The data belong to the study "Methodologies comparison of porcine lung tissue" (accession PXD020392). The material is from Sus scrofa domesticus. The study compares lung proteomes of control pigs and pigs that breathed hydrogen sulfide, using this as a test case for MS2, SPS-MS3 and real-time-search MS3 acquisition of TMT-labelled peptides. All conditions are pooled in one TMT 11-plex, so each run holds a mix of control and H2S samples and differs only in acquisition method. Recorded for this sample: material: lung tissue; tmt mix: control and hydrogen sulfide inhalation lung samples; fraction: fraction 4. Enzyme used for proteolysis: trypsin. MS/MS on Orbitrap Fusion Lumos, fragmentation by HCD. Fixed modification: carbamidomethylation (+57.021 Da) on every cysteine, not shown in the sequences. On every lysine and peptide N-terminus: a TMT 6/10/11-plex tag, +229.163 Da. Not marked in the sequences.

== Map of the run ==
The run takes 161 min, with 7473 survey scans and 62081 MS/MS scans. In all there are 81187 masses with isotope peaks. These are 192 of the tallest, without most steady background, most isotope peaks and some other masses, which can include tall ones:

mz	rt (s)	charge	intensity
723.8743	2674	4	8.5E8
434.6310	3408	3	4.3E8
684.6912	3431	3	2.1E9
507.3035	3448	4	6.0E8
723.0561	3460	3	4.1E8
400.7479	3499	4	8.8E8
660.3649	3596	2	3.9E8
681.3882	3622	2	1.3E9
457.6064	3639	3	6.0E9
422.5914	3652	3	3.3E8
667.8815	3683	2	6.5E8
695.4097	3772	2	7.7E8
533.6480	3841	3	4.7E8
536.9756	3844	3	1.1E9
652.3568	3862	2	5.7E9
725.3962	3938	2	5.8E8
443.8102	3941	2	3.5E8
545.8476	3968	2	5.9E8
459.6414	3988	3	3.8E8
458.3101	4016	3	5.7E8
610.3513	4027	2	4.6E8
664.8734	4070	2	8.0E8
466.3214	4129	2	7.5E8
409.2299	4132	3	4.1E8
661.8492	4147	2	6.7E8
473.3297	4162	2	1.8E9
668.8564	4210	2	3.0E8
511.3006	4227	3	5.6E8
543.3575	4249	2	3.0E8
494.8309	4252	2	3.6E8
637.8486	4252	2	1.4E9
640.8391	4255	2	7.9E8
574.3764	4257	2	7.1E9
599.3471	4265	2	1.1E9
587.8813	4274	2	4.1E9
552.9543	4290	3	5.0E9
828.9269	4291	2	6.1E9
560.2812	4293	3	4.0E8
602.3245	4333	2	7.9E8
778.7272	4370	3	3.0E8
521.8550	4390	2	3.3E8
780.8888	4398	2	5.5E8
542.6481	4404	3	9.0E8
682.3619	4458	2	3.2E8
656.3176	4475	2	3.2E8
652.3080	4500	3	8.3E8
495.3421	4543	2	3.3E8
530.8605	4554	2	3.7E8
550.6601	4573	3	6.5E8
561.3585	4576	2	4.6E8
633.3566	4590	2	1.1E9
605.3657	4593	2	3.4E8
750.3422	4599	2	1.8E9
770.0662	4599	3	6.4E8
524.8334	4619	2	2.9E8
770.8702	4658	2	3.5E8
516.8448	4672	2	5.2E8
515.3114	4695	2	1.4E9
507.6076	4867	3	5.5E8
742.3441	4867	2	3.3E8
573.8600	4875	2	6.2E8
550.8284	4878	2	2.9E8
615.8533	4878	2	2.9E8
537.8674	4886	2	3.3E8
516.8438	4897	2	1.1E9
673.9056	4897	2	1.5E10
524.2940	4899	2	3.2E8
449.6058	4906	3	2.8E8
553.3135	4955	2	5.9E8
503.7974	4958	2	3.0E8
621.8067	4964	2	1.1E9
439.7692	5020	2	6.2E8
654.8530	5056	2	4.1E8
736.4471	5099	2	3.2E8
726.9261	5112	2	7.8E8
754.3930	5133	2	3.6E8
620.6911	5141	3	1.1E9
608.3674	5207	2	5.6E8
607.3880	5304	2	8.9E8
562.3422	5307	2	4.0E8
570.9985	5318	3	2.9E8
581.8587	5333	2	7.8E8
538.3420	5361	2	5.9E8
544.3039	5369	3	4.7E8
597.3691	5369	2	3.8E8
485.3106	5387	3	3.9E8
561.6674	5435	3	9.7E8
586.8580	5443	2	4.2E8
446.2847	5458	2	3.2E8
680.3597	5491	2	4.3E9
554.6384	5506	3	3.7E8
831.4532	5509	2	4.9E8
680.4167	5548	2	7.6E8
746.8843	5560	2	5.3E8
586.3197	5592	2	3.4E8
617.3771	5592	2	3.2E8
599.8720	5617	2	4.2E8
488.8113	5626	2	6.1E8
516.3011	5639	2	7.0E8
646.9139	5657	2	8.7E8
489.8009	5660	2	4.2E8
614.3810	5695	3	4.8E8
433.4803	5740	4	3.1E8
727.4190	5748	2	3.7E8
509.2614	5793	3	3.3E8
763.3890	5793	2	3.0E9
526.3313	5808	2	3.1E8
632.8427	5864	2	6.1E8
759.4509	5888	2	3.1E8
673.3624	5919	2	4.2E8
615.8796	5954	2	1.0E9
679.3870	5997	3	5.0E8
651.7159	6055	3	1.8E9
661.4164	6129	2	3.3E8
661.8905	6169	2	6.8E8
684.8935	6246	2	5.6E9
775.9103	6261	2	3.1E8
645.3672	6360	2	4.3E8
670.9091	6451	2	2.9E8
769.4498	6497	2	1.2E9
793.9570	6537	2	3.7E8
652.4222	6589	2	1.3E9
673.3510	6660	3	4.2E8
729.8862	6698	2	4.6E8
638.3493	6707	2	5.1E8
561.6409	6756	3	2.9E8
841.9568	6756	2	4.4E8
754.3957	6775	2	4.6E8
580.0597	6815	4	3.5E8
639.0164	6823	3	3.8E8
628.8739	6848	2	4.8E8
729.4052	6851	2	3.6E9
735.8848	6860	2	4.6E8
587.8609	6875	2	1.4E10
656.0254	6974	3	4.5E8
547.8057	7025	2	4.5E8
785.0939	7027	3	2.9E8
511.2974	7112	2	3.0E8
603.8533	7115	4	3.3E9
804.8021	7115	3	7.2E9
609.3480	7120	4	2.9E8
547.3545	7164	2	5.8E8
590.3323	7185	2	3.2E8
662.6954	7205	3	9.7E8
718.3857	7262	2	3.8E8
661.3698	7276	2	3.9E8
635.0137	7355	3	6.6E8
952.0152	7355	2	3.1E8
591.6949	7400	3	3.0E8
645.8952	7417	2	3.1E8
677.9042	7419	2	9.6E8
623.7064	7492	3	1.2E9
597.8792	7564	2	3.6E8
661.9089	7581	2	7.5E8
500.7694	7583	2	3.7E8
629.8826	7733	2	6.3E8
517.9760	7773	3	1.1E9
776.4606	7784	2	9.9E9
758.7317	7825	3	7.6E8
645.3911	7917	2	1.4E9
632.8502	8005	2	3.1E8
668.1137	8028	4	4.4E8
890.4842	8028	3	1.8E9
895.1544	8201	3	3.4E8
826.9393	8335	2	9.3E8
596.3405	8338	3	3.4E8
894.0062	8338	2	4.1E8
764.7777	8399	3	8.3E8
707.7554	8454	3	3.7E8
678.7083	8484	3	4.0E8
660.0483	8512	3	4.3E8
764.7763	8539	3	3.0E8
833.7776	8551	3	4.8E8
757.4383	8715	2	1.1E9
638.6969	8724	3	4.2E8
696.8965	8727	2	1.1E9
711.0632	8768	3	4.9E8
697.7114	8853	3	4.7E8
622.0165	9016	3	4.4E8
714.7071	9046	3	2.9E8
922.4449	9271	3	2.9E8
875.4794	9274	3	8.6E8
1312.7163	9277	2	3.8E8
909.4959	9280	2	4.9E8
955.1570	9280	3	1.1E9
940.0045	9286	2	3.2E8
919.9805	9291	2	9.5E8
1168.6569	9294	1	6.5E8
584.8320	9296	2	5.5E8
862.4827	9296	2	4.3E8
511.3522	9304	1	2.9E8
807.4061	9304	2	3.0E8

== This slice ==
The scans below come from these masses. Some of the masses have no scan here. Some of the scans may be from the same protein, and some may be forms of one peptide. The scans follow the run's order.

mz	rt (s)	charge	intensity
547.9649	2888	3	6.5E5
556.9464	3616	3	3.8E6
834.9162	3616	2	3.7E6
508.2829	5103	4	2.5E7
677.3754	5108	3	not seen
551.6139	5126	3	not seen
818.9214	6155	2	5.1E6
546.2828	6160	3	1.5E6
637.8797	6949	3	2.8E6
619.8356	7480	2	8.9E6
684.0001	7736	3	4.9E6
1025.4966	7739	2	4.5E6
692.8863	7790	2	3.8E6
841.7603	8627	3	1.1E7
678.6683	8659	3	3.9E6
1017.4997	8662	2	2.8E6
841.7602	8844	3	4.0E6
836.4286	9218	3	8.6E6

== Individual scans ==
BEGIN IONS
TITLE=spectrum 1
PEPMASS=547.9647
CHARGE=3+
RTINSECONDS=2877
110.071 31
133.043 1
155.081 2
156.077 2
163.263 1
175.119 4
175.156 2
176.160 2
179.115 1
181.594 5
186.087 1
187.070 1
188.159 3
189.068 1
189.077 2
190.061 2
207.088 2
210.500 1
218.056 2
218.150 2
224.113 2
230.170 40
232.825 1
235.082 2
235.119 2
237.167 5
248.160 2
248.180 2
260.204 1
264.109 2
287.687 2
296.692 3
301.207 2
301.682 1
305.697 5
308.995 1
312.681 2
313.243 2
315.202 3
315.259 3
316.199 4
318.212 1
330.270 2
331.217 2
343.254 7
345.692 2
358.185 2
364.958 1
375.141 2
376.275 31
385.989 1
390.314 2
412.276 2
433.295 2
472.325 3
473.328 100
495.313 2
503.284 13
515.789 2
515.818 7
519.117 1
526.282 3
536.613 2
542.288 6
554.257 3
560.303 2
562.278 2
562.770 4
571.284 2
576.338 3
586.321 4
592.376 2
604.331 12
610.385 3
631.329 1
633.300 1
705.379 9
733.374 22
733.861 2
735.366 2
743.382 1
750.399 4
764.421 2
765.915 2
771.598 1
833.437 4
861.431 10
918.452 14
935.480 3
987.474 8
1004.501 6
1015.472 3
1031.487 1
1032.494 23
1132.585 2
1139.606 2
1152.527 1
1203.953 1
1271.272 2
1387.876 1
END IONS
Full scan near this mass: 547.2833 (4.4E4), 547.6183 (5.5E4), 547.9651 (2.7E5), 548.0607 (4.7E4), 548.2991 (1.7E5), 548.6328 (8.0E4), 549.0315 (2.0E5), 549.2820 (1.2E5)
Annotation: y1 376.275 | y2 473.328 | y2^2 237.167 | y3 610.385 | y3^2 305.697 | y8 1139.606 | b1 343.254 | b2 503.284 | b3 604.331 | b4 733.374 | b5 861.431 | b6 918.452 | b7 1032.494 | y3-H2O 592.376 | y5-NH3 764.421 | b3-H2O 586.321 | b7-NH3 1015.472 | b8-NH3 1152.527 | a1 315.259 | a3 576.338 | a4 705.379 | a5 833.437 | a7 1004.501 | precursor-NH3^3 542.288 | int(QG) 186.087 | int(HP) 235.119 | H immonium 110.071 | C(cam) immonium 133.043 | intact tag 230.170
Suggested sequence: LCTEQGNHPK, probability 0.99

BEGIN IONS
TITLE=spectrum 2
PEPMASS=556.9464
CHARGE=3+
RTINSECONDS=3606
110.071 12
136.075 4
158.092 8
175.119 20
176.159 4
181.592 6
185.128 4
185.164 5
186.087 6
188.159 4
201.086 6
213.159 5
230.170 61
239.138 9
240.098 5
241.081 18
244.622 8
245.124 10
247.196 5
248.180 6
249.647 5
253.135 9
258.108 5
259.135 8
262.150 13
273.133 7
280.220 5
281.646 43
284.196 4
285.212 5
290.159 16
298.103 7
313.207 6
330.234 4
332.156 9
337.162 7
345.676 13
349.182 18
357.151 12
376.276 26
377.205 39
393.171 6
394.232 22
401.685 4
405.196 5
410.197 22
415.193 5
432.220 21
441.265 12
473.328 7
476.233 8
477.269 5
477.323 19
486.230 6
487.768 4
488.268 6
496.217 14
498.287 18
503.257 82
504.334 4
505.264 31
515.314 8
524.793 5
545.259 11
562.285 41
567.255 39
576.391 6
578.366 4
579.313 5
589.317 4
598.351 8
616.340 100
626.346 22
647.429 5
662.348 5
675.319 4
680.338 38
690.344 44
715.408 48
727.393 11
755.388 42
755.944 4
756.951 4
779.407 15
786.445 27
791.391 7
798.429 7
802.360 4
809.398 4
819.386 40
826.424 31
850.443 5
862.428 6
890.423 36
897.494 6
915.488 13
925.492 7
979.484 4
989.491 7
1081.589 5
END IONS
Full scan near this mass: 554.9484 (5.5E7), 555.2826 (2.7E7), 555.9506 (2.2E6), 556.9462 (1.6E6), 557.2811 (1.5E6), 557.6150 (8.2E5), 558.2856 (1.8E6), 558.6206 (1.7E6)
Annotation: y1 175.119 | y2 262.150 | y3 349.182 | y4 496.217 | y5 567.255 | y6 680.338 | y7 779.407 | y8 850.443 | y9 979.484 | b1 377.205 | b2 505.264 | b3 562.285 | b4 690.344 | b5 819.386 | b6 890.423 | b7 989.491 | y1-NH3 158.092 | y2-NH3 245.124 | y3-NH3 332.156 | y4-CH4SO 432.220 | y4-NH3^2 240.098 | y5-CH4SO 503.257 | y6-CH4SO 616.340 | y7-CH4SO 715.408 | y8-CH4SO 786.445 | y9-CH4SO 915.488 | b2-CH4SO 441.265 | b3-CH4SO 498.287 | b3-NH3 545.259 | b4-CH4SO 626.346 | b5-CH4SO 755.388 | b5-NH3 802.360 | b6-CH4SO 826.424 | b7-CH4SO 925.492 | a2 477.269 | a4 662.348 | a5 791.391 | a6 862.428 | int(AVL) 284.196 | intact tag 230.170
Suggested sequence: M(+15.99)QGQEAVLAM(+15.99)SSR, probability 0.99

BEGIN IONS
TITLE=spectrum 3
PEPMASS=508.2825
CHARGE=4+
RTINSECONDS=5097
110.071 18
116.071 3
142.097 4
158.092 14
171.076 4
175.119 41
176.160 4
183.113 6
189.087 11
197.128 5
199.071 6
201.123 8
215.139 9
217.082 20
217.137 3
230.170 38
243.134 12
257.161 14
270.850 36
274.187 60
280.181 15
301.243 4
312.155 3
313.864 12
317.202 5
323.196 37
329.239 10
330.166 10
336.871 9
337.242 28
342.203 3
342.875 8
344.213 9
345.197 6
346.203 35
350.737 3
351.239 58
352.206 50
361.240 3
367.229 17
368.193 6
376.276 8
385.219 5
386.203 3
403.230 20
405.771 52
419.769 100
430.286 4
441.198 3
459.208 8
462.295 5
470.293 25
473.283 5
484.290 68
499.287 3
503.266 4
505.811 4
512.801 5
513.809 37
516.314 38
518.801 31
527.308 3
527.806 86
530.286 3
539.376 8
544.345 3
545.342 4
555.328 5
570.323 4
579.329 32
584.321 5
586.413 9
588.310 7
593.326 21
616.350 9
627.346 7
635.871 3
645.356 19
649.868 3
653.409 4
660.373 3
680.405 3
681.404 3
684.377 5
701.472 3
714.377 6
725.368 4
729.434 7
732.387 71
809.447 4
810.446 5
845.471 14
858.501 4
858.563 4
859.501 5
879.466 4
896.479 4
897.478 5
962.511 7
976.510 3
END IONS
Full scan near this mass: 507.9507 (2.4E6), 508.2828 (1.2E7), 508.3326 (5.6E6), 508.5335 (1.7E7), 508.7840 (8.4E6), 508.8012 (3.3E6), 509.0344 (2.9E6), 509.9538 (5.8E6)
Annotation: y1 175.119 | y2 274.187 | y3 403.230 | y4 516.314 | y5 645.356 | y6 732.387 | y7 845.471 | y8 976.510 | b1 344.213 | b2 701.472 | b2^2 351.239 | b3^2 419.769 | b3^3 280.181 | b4^2 484.290 | b4^3 323.196 | b5^2 527.806 | b5^3 352.206 | b6^2 593.326 | b7^2 649.868 | y1-NH3 158.092 | y2-NH3 257.161 | y3-H2O 385.219 | y3-NH3 386.203 | y4-NH3 499.287 | y5-H2O 627.346 | y6-H2O 714.377 | b5-H2O^2 518.801 | b6-H2O^2 584.321 | b8-H2O^2 684.377 | int(IS-H2O) 183.113 | int(ES-CO) 189.087 | int(ES-H2O) 199.071 | int(IS) 201.123 | int(EL-CO) 215.139 | int(ES) 217.082 | int(EL) 243.134 | int(ISE-H2O) 312.155 | int(ISE) 330.166 | int(LEV) 342.203 | int(SELE) 459.208 | H immonium 110.071 | intact tag 230.170
Suggested sequence: NKHESMISELEVR, probability 0.99

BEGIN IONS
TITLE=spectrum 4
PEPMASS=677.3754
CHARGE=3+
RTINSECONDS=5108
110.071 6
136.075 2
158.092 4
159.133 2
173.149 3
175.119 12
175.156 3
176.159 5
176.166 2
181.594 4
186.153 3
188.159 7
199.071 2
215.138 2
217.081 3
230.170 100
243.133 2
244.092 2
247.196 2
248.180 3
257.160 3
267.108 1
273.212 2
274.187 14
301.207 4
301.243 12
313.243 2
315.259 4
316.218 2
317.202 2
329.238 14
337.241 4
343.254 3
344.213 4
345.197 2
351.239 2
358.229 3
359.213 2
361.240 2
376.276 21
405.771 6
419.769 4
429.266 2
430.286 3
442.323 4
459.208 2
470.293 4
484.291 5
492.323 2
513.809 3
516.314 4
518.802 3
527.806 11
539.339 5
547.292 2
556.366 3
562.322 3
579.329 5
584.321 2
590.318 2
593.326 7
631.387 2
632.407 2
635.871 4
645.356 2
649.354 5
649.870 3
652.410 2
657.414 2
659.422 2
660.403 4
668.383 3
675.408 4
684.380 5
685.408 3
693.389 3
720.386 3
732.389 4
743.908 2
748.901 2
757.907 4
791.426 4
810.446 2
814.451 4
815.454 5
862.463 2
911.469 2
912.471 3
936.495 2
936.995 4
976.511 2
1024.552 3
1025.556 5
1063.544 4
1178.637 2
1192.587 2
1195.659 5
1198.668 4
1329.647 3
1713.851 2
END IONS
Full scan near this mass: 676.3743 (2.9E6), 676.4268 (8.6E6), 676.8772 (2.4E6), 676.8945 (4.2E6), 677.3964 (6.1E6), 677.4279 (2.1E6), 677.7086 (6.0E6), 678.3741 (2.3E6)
The same neutral mass as scan 3, at another charge and at about the same time. The peaks in common include that scan's b6^2, b7^2, y1, y2, y4, y5, y6 and y8.
Annotation: y1 175.119 | y2 274.187 | y4 516.314 | y5 645.356 | y6 732.389 | y8 976.511 | y9 1063.544 | y10 1192.587 | y11 1329.647 | b1 344.213 | b2^2 351.239 | b3^2 419.769 | b4^2 484.291 | b5^2 527.806 | b6^2 593.326 | b7^2 649.870 | b8^2 693.389 | b9^2 757.907 | b10^2 814.451 | y1-NH3 158.092 | y2-NH3 257.160 | b5-H2O^2 518.802 | b6-H2O^2 584.321 | b8-H2O^2 684.380 | b9-H2O^2 748.901 | a1 316.218 | int(SELE) 459.208 | H immonium 110.071 | intact tag 230.170
Suggested sequence: NKHESMISELEVR, probability 0.99
Apparently also in the isolation window: VINEEYK/2 at m/z 676.89, with y1 376.276 | b2 442.323 | y2 539.339 | b3 556.366 | y3 668.383 | b4 685.408 | y5 911.469 | y6 1024.552

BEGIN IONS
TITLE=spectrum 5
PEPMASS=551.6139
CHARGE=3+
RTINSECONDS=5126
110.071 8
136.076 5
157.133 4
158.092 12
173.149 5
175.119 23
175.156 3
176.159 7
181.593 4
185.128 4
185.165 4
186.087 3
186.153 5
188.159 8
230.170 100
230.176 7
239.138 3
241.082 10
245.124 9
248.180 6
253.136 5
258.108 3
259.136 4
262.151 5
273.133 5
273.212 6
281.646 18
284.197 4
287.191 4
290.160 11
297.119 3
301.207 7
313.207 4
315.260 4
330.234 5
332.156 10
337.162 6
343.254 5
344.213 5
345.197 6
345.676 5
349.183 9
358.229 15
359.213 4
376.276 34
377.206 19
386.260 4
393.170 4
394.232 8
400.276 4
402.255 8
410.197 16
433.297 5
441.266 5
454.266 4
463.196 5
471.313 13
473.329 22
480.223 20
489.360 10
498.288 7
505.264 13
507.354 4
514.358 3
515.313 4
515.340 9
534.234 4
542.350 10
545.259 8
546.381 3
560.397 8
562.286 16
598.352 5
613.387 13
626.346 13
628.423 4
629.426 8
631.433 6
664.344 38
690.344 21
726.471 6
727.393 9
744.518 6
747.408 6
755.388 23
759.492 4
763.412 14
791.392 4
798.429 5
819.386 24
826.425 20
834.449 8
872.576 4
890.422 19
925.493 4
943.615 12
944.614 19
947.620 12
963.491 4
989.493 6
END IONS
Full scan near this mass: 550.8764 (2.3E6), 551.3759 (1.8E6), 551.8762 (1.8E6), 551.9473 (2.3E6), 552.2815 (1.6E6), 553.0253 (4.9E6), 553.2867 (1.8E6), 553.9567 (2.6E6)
Relative to scan 2, the neutral mass is about 16.00 Da lighter. Shared peaks include that scan's b3, b4, b5, b6, b7, y1, y2 and y3. Moved by the same mass: that scan's y4 to 480.223, y6 to 664.344, y7 to 763.412, y8 to 834.449, y9 to 963.491.
Annotation: y1 175.119 | y2 262.151 | y3 349.183 | y4 480.223 | y6 664.344 | y7 763.412 | y8 834.449 | y9 963.491 | b1 377.206 | b2 505.264 | b3 562.286 | b4 690.344 | b5 819.386 | b6 890.422 | b7 989.493 | y1-NH3 158.092 | y2-NH3 245.124 | y3-NH3 332.156 | y4-NH3 463.196 | y5-NH3 534.234 | b2-CH4SO 441.266 | b3-CH4SO 498.288 | b3-NH3 545.259 | b4-CH4SO 626.346 | b5-CH4SO 755.388 | b6-CH4SO 826.425 | b7-CH4SO 925.493 | a5 791.392 | int(AVL) 284.197 | intact tag 230.170
Suggested sequence: M(+15.99)QGQEAVLAMSSR, probability 0.99

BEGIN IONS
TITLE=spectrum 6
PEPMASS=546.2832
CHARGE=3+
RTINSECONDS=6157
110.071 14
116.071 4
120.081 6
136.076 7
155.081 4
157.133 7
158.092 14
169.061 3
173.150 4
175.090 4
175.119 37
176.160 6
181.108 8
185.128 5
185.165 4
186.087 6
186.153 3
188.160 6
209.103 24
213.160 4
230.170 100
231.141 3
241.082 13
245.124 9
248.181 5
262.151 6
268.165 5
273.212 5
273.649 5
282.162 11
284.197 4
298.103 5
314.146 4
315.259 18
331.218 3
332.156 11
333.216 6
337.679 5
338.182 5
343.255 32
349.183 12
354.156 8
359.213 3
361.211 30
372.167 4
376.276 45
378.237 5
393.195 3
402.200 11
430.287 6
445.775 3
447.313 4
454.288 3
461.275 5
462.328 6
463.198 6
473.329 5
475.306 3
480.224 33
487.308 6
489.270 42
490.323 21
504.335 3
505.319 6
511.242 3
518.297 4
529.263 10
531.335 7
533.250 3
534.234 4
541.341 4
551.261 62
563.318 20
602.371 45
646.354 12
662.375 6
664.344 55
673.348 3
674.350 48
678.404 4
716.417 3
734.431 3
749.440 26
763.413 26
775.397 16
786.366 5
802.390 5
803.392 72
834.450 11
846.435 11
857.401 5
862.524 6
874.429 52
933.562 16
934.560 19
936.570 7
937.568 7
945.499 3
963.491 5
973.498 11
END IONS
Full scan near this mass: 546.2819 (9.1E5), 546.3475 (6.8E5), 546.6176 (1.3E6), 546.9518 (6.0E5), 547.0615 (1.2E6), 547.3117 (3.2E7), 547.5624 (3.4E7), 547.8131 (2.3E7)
Against scan 5, the neutral mass is about 15.99 Da lighter. Shared peaks include scan 5's y1, y2, y3, y4, y6, y7, y8 and y9. Shifted by that mass: that scan's b1 to 361.211, b2 to 489.270, b4 to 674.350, b5 to 803.392, b6 to 874.429.
Annotation: y1 175.119 | y2 262.151 | y3 349.183 | y4 480.224 | y5 551.261 | y6 664.344 | y7 763.413 | y8 834.450 | y9 963.491 | b1 361.211 | b2 489.270 | b4 674.350 | b5 803.392 | b6 874.429 | b7 973.498 | y1-NH3 158.092 | y2-NH3 245.124 | y3-NH3 332.156 | y4-NH3 463.198 | y5-H2O 533.250 | y5-NH3 534.234 | b3-NH3 529.263 | b5-NH3 786.366 | b6-NH3 857.401 | a1 333.216 | a2 461.275 | a3 518.297 | a4 646.354 | a5 775.397 | a6 846.435 | a7 945.499 | int(LA-CO) 157.133 | int(LA) 185.128 | int(VL-CO) 185.165 | int(QG) 186.087 | int(VL) 213.160 | int(AVL) 284.197 | int(QGQ) 314.146 | intact tag 230.170
Suggested sequence: MQGQEAVLAMSSR, probability 0.99

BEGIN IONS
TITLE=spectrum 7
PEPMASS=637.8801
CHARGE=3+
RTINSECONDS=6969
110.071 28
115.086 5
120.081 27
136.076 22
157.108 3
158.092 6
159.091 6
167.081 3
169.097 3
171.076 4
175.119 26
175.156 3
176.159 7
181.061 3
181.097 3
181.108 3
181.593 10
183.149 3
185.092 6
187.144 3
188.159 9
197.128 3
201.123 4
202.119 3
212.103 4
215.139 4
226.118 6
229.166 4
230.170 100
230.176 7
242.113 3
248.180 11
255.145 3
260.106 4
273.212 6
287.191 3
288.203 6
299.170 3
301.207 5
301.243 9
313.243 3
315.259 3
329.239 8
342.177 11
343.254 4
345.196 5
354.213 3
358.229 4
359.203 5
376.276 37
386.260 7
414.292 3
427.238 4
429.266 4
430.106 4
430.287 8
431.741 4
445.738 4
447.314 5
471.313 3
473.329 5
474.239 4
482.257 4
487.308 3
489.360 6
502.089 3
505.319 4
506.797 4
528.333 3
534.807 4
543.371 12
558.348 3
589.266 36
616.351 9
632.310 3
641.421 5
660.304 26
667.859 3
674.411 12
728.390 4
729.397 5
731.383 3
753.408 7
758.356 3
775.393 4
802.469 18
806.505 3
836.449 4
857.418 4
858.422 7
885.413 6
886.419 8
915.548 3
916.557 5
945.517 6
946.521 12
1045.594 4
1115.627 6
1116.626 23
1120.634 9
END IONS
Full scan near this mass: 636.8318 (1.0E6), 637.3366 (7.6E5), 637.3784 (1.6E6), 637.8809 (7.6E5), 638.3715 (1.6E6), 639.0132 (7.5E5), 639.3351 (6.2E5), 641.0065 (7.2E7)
Annotation: none made
Suggested sequence: no peptide assigned
Some peaks fit a peptide that may have been co-isolated: VTLMQLPSR/2 at m/z 637.38, with y1 175.119 | y3 359.203 | b2 430.287 | b3 543.371 | b4 674.411 | y6 731.383 | b5 802.469 | b6 915.548 | y8 945.517

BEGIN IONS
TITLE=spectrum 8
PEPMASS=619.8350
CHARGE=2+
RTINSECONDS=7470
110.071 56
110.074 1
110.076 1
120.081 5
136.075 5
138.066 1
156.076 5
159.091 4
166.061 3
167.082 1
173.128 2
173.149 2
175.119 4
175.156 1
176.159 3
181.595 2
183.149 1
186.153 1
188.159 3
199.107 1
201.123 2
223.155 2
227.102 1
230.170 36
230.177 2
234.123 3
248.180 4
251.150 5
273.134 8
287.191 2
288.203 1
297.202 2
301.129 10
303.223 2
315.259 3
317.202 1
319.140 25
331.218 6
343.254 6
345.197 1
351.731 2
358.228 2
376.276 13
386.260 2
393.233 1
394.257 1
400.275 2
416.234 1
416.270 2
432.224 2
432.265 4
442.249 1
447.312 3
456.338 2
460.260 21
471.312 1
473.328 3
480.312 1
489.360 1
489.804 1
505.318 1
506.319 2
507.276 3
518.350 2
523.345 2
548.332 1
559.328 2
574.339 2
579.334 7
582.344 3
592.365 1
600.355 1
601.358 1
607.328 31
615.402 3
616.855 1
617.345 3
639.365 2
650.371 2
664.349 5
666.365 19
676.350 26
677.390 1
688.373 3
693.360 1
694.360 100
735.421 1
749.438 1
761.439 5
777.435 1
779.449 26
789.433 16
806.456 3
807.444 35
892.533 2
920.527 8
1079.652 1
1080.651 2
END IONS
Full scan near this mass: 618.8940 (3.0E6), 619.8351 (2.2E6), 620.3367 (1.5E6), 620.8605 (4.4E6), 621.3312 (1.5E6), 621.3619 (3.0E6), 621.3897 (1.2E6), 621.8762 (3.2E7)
Annotation: y2 319.140 | y3 432.224 | b1 331.218 | b2 460.260 | b3 607.328 | b4 694.360 | b5 807.444 | b6 920.527 | y2-H2O 301.129 | b2-H2O 442.249 | b4-H2O 676.350 | b5-H2O 789.433 | a1 303.223 | a2 432.265 | a3 579.334 | a4 666.365 | a5 779.449 | a6 892.533 | int(SI-CO) 173.128 | int(SI) 201.123 | int(IH-CO) 223.155 | int(IH) 251.150 | H immonium 110.071 | F immonium 120.081 | Y immonium 136.075 | intact tag 230.170
Suggested sequence: TEFSIIHY, probability 0.98

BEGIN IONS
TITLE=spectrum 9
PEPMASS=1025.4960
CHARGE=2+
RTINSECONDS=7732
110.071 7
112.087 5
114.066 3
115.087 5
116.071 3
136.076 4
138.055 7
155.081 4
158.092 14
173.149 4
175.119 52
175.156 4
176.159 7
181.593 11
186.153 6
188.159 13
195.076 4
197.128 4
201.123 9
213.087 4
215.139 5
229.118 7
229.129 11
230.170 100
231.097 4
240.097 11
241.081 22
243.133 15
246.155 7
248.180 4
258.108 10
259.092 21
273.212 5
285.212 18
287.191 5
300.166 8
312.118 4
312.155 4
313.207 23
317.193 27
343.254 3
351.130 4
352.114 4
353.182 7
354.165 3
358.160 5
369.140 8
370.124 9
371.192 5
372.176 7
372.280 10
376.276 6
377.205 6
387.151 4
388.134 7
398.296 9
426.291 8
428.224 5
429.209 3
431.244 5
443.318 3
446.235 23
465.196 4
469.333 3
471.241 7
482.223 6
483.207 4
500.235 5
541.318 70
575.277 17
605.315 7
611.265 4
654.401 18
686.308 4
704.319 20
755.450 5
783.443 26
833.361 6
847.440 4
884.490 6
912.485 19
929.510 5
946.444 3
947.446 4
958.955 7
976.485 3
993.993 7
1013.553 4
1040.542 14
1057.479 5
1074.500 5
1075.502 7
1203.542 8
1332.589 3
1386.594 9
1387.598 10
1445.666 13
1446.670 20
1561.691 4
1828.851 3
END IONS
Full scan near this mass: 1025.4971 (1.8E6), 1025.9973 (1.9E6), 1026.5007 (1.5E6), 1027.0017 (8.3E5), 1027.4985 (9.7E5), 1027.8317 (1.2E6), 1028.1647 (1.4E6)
Annotation: y1 175.119 | y2 246.155 | y3 317.193 | y4 446.235 | y5 575.277 | y6 704.319 | y7 833.361 | y8 946.444 | y9 1074.500 | y10 1203.542 | y11 1332.589 | y12 1445.666 | b1 377.205 | b3 605.315 | b5 847.440 | b6 976.485 | y1-NH3 158.092 | y2-NH3 229.129 | y3-NH3 300.166 | y4-H2O 428.224 | y4-NH3 429.209 | y6-H2O 686.308 | y9-NH3 1057.479 | b2-CH4SO 426.291 | b3-CH4SO 541.318 | b4-CH4SO 654.401 | b5-CH4SO 783.443 | b6-CH4SO 912.485 | b7-CH4SO 1040.542 | int(EQL-H2O) 353.182 | int(LEE-H2O) 354.165 | int(DLE) 358.160 | int(EEQ-H2O) 369.140 | int(EEE-H2O) 370.124 | int(EQL) 371.192 | int(LEE) 372.176 | int(EEQ) 387.151 | int(EEE) 388.134 | int(LDLE) 471.241 | int(LEEQ) 500.235 | R-NH3 immonium 112.087 | intact tag 230.170 | y8 M+1 947.446 | y9 M+1 1075.502 | y12 M+1 1446.670
Suggested sequence: M(+15.99)LDLEEQLEEEEAAR, probability 0.99

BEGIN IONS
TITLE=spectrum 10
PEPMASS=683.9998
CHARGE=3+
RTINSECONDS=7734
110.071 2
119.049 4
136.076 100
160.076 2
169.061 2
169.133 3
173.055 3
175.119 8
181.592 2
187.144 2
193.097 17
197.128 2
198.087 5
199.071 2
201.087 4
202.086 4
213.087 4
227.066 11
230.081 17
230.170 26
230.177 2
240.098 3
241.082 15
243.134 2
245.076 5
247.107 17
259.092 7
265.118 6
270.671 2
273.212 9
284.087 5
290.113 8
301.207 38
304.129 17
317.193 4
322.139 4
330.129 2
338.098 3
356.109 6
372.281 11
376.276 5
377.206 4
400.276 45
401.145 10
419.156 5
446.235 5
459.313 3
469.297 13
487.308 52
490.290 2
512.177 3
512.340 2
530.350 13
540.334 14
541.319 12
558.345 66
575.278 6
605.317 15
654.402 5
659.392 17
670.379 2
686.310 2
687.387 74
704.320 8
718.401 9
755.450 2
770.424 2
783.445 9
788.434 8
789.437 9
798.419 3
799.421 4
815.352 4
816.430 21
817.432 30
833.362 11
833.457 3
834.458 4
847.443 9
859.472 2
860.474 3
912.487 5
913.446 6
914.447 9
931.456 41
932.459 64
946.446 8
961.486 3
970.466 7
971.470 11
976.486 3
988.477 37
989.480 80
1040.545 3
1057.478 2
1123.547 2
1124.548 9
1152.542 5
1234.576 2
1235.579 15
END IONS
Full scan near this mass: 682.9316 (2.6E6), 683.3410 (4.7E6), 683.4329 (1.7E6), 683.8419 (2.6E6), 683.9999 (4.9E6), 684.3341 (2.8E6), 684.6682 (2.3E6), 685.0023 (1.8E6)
The same neutral mass as scan 9, at another charge and at about the same time. Shared peaks include that scan's b6, y1, y3, y4, y5, y6, y7 and y8.
Annotation: y1 175.119 | y3 317.193 | y4 446.235 | y5 575.278 | y6 704.320 | y7 833.362 | y8 946.446 | b1 377.206 | b2 490.290 | b3 605.317 | b4 718.401 | b5 847.443 | b6 976.486 | y6-H2O 686.310 | y7-H2O 815.352 | y9-NH3 1057.478 | b3-CH4SO 541.319 | b4-CH4SO 654.402 | b5-CH4SO 783.445 | b6-CH4SO 912.487 | b7-CH4SO 1040.545 | intact tag 230.170
Suggested sequence: M(+15.99)LDLEEQLEEEEAAR, probability 0.90

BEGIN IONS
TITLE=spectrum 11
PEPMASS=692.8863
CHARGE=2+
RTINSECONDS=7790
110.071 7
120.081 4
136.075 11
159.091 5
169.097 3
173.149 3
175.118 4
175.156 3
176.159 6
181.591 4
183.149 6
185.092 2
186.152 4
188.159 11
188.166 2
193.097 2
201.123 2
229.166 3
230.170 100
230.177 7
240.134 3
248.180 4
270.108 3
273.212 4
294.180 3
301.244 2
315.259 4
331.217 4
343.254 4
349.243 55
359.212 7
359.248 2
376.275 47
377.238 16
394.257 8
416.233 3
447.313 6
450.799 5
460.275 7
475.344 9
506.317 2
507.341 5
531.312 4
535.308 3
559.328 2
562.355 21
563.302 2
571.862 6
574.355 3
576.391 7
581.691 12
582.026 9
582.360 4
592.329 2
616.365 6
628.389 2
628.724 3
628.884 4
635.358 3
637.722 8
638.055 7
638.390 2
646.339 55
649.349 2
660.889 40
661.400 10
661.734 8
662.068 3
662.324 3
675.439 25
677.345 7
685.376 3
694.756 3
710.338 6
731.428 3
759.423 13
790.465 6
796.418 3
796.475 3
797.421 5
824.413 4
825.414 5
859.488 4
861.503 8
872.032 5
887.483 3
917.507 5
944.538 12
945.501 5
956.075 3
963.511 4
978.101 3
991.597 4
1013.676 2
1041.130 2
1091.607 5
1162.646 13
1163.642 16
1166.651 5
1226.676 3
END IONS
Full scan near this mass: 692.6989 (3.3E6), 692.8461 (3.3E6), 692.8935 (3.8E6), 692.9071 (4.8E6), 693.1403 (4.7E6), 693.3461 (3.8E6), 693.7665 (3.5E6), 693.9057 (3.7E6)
Annotation: y1 376.275 | y2 562.355 | y3 675.439 | y4 790.465 | y5 861.503 | b1 377.238 | b4 710.338 | y1-NH3 359.248 | y6-CH4SO 944.538 | b2-CH4SO 460.275 | b3-CH4SO 531.312 | b4-CH4SO 646.339 | b5-CH4SO 759.423 | b6-CH4SO 945.501 | a1 349.243 | precursor-CH4SO^2 660.889 | F immonium 120.081 | W immonium 159.091 | intact tag 230.170
Suggested sequence: FM(+15.99)ADLWK, probability 0.99

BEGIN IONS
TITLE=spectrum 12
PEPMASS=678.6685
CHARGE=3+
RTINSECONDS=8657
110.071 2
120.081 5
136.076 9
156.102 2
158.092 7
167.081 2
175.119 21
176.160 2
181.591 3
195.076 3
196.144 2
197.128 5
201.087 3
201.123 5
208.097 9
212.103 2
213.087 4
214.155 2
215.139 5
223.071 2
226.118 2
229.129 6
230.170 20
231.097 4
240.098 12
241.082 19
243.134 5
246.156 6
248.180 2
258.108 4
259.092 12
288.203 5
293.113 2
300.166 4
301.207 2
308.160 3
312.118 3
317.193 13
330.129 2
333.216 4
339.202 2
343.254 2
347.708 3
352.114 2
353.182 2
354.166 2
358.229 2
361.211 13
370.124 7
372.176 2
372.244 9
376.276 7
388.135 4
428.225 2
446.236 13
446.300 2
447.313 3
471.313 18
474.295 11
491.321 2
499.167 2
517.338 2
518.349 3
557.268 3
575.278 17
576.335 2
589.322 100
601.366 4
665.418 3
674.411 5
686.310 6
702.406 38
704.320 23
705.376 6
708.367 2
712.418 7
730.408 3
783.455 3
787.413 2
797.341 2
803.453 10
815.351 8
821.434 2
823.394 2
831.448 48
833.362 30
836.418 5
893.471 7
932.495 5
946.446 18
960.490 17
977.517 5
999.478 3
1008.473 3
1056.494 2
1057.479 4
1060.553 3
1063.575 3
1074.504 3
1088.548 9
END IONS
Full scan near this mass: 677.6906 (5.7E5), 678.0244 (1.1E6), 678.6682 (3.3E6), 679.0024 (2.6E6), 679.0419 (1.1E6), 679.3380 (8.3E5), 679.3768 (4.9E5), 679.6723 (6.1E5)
Against scan 9, this peptide measures about 15.99 Da lighter. The peaks in common include that scan's y2, y3, y4, y5, y6, y7, y8 and y9. Shifted by that mass: that scan's b1 to 361.211, b3 to 589.322, b5 to 831.448, b6 to 960.490.
Annotation: y1 175.119 | y2 246.156 | y3 317.193 | y4 446.236 | y5 575.278 | y6 704.320 | y7 833.362 | y8 946.446 | y9 1074.504 | b1 361.211 | b2 474.295 | b3 589.322 | b4 702.406 | b5 831.448 | b6 960.490 | b7 1088.548 | y1-NH3 158.092 | y2-NH3 229.129 | y3-NH3 300.166 | y4-H2O 428.225 | y5-H2O 557.268 | y6-H2O 686.310 | y7-H2O 815.351 | y9-H2O 1056.494 | y9-NH3 1057.479 | a1 333.216 | a2 446.300 | a4 674.411 | a5 803.453 | a6 932.495 | a7 1060.553 | int(EA) 201.087 | int(LE-CO) 215.139 | int(EE-CO) 231.097 | int(EQ-H2O) 240.098 | int(EE-H2O) 241.082 | int(LE) 243.134 | int(EQ) 258.108 | int(EE) 259.092 | int(EEA-H2O) 312.118 | int(EEA) 330.129 | int(LEE-H2O) 354.166 | int(EEE-H2O) 370.124 | int(LEE) 372.176 | int(EEE) 388.135 | intact tag 230.170
Suggested sequence: MLDLEEQLEEEEAAR, probability 0.99

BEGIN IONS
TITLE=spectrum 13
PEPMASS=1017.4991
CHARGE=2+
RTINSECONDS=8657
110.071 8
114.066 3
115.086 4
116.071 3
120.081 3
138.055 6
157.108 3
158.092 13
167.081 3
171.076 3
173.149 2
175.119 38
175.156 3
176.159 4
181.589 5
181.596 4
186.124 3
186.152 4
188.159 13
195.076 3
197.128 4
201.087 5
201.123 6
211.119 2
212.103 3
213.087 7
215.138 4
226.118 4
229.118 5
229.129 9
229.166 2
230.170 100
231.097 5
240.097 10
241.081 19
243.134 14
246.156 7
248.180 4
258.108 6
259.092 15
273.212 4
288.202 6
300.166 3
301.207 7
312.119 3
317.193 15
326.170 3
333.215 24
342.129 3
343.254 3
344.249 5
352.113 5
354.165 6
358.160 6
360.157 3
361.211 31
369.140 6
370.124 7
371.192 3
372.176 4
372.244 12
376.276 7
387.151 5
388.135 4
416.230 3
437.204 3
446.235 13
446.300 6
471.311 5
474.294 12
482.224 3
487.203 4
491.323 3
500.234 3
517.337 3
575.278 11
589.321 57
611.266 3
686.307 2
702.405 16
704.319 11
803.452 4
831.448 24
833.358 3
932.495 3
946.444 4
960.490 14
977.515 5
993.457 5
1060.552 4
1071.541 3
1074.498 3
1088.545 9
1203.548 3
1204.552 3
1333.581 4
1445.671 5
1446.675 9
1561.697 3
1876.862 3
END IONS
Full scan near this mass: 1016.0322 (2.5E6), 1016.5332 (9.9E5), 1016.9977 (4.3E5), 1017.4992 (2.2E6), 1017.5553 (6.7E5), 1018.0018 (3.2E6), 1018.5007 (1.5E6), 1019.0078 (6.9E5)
Same neutral mass as scan 12, in a different charge state and at about the same time. Shared peaks include that scan's y2, y3, y4, y5, y6, y7, y8 and y9.
Annotation: y1 175.119 | y2 246.156 | y3 317.193 | y4 446.235 | y5 575.278 | y6 704.319 | y7 833.358 | y8 946.444 | y9 1074.498 | y10 1203.548 | y12 1445.671 | b1 361.211 | b2 474.294 | b3 589.321 | b4 702.405 | b5 831.448 | b6 960.490 | b7 1088.545 | y1-H2O 157.108 | y1-NH3 158.092 | y2-NH3 229.129 | y3-NH3 300.166 | y6-H2O 686.307 | a1 333.215 | a2 446.300 | a5 803.452 | a6 932.495 | a7 1060.552 | int(EA) 201.087 | int(LD-CO) 201.123 | int(LE-CO) 215.138 | int(LD) 229.118 | int(EE-CO) 231.097 | int(EQ-H2O) 240.097 | int(EE-H2O) 241.081 | int(LE) 243.134 | int(EQ) 258.108 | int(EE) 259.092 | int(LEE-H2O) 354.165 | int(DLE) 358.160 | int(EEQ-H2O) 369.140 | int(EEE-H2O) 370.124 | int(EQL) 371.192 | int(LEE) 372.176 | int(EEQ) 387.151 | int(EEE) 388.135 | int(DLEE) 487.203 | int(LEEQ) 500.234 | intact tag 230.170 | y10 M+1 1204.552
Suggested sequence: MLDLEEQLEEEEAAR, probability 0.99

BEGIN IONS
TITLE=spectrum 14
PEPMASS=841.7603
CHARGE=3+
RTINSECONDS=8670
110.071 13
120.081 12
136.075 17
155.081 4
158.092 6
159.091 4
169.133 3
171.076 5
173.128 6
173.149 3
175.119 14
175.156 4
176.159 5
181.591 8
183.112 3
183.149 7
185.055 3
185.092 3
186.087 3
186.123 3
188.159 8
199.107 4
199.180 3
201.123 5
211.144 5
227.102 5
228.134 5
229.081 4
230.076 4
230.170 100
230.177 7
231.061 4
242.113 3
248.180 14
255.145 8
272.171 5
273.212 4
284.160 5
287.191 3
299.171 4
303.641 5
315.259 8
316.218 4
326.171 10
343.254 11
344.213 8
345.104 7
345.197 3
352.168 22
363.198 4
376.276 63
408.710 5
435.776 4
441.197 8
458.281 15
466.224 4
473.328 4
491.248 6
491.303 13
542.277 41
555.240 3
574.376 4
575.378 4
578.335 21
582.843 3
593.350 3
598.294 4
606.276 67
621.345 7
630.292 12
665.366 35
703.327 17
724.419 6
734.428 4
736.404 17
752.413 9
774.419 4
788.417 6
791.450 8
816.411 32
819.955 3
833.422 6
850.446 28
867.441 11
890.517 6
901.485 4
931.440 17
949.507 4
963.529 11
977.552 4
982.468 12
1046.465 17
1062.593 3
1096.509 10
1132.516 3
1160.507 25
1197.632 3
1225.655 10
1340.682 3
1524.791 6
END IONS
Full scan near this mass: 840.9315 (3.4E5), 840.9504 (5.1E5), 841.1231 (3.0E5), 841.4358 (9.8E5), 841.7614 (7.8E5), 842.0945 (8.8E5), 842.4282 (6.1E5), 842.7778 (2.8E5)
Annotation: y1 376.276 | y2 491.303 | y3 578.335 | y4 665.366 | y5 736.404 | y6 850.446 | y7 963.529 | b1 344.213 | b2 491.248 | b3 606.276 | b4 703.327 | b5 816.411 | b6 931.440 | b7 1046.465 | b8 1160.507 | y6-NH3 833.422 | b3-CH4SO 542.277 | b5-CH4SO 752.413 | b6-CH4SO 867.441 | b7-CH4SO 982.468 | b8-CH4SO 1096.509 | a1 316.218 | a5 788.417 | a8 1132.516 | int(LNA) 299.171 | int(DPL) 326.171 | int(N(+0.98)DN) 345.104 | int(DPLN(+0.98)) 441.197 | int(PLN(+0.98)DN) 555.240 | intact tag 230.170
Suggested sequence: NM(+15.99)DPLN(+0.98)DNVTSLLNASSDK, probability 0.99

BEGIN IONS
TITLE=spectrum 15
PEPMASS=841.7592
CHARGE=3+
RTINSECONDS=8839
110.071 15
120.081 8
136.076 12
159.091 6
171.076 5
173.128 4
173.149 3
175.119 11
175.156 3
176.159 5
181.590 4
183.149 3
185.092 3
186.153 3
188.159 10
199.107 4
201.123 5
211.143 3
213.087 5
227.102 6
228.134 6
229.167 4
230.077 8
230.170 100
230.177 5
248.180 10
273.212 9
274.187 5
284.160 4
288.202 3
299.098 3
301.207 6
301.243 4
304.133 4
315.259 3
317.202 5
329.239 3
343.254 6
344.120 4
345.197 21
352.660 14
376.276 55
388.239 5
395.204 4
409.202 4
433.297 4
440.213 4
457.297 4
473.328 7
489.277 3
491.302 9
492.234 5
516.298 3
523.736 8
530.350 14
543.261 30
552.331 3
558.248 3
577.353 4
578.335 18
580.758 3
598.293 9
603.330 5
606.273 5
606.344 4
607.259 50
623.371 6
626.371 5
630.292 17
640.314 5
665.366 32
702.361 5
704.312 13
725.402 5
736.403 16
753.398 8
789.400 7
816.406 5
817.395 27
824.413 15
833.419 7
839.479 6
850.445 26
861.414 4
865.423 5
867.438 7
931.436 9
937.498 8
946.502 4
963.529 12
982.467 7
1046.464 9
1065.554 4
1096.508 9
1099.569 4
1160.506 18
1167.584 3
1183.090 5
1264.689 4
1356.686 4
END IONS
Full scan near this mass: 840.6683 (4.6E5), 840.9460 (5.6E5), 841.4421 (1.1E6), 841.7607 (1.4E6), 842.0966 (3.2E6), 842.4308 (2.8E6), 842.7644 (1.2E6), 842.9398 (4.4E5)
Same precursor as scan 14, but 3 min later. A modification may sit on another residue here, which would move the fragments between the two sites. Shared peaks include that scan's b8, y1, y2, y3, y4, y5, y6 and y7.
Annotation: y1 376.276 | y2 491.302 | y3 578.335 | y4 665.366 | y5 736.403 | y6 850.445 | y7 963.529 | y10 1264.689 | b1 345.197 | b2 492.234 | b3 607.259 | b4 704.312 | b5 817.395 | b6 931.436 | b7 1046.464 | b8 1160.506 | y6-NH3 833.419 | y7-NH3 946.502 | b3-CH4SO 543.261 | b4-CH4SO 640.314 | b5-CH4SO 753.398 | b6-CH4SO 867.438 | b7-CH4SO 982.467 | b8-CH4SO 1096.508 | a1 317.202 | a5 789.400 | int(NDN) 344.120 | int(DPLN) 440.213 | intact tag 230.170
Suggested sequence: N(+0.98)M(+15.99)DPLNDNVTSLLNASSDK, probability 0.99

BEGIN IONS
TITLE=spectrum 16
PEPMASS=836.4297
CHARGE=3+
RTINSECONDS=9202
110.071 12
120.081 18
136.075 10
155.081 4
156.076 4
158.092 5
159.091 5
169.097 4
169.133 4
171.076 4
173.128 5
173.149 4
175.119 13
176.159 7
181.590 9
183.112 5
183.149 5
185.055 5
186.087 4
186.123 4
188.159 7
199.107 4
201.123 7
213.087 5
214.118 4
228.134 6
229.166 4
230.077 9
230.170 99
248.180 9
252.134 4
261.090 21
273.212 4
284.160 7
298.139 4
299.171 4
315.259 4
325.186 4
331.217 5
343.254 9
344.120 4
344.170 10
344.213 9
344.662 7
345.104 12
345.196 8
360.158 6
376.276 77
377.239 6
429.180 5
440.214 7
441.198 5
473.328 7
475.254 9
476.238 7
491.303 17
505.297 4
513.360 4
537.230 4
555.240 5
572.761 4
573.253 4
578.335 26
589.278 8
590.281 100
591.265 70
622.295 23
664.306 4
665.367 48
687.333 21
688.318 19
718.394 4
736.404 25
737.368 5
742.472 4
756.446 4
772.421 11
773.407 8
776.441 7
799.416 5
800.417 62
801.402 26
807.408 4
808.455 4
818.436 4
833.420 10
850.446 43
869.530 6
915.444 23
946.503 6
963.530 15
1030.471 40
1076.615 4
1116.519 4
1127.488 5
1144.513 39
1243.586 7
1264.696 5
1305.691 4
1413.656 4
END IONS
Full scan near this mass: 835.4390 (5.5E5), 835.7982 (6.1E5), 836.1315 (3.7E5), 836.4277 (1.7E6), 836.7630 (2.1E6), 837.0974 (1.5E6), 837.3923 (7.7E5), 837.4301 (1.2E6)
Compared with scan 15, this peptide measures about 15.99 Da lighter. Recurring here: that scan's y1, y2, y3, y4, y5, y6, y7 and y10. Moved by the same mass: scan 15's b6 to 915.444, b7 to 1030.471, b8 to 1144.513.
Annotation: y1 376.276 | y2 491.303 | y3 578.335 | y4 665.367 | y5 736.404 | y6 850.446 | y7 963.530 | y8 1076.615 | y10 1264.696 | b1 344.213 | b2 475.254 | b3 590.281 | b4 687.333 | b5 800.417 | b6 915.444 | b7 1030.471 | b8 1144.513 | b9 1243.586 | y5-H2O 718.394 | y6-NH3 833.420 | y7-NH3 946.503 | b3-NH3 573.253 | b8-NH3 1127.488 | b11-H2O 1413.656 | a5 772.421 | a8 1116.519 | int(NA-CO) 158.092 | int(VT-CO) 173.128 | int(VT-H2O) 183.112 | int(NA) 186.087 | int(NV-CO) 186.123 | int(VT) 201.123 | int(DP) 213.087 | int(NV) 214.118 | int(LN) 228.134 | int(DN) 230.077 | int(LNA) 299.171 | int(N(+0.98)DN) 345.104 | int(DPLN(+0.98)) 441.198 | int(PLN(+0.98)DN) 555.240 | intact tag 230.170
Suggested sequence: NMDPLN(+0.98)DNVTSLLNASSDK, probability 0.65 / N(+0.98)MDPLNDNVTSLLNASSDK, probability 0.30

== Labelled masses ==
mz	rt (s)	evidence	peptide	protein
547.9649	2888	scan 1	LCTEQGNHPK	Myosin-11 (A0A480J705)
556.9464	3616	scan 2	M(+15.99)QGQEAVLAM(+15.99)SSR	SF3B3
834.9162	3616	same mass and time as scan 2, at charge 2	M(+15.99)QGQEAVLAM(+15.99)SSR	SF3B3
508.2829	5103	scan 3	NKHESMISELEVR	Myosin-11 (A0A480J705)
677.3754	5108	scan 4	NKHESMISELEVR	Myosin-11 (A0A480J705)
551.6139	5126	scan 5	M(+15.99)QGQEAVLAMSSR	SF3B3
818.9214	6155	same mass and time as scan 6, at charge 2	MQGQEAVLAMSSR	SF3B3
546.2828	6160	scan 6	MQGQEAVLAMSSR	SF3B3
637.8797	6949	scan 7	unlabelled	-
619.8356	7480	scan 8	TEFSIIHY	Myosin-11 (A0A480J705)
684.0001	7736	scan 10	M(+15.99)LDLEEQLEEEEAAR	Myosin-11 (A0A480J705)
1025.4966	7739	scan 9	M(+15.99)LDLEEQLEEEEAAR	Myosin-11 (A0A480J705)
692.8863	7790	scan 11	FM(+15.99)ADLWK	Myosin-11 (A0A480J705)
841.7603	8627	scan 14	NM(+15.99)DPLN(+0.98)DNVTSLLNASSDK	Myosin-11 (A0A480J705)
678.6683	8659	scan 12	MLDLEEQLEEEEAAR	Myosin-11 (A0A480J705)
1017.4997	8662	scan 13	MLDLEEQLEEEEAAR	Myosin-11 (A0A480J705)
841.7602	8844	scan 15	N(+0.98)M(+15.99)DPLNDNVTSLLNASSDK	Myosin-11 (A0A480J705)
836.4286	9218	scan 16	NMDPLN(+0.98)DNVTSLLNASSDK (site uncertain)	Myosin-11 (A0A480J705)

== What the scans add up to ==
- Scans 1, 3, 4, 8, 9, 10, 11, 12, 13, 14, 15 and 16: 6 peptides of Myosin-11 (A0A480J705). These scans cover residues 546-555, 566-573, 588-613, 945-959 and 1023-1035 of its 1965 residues.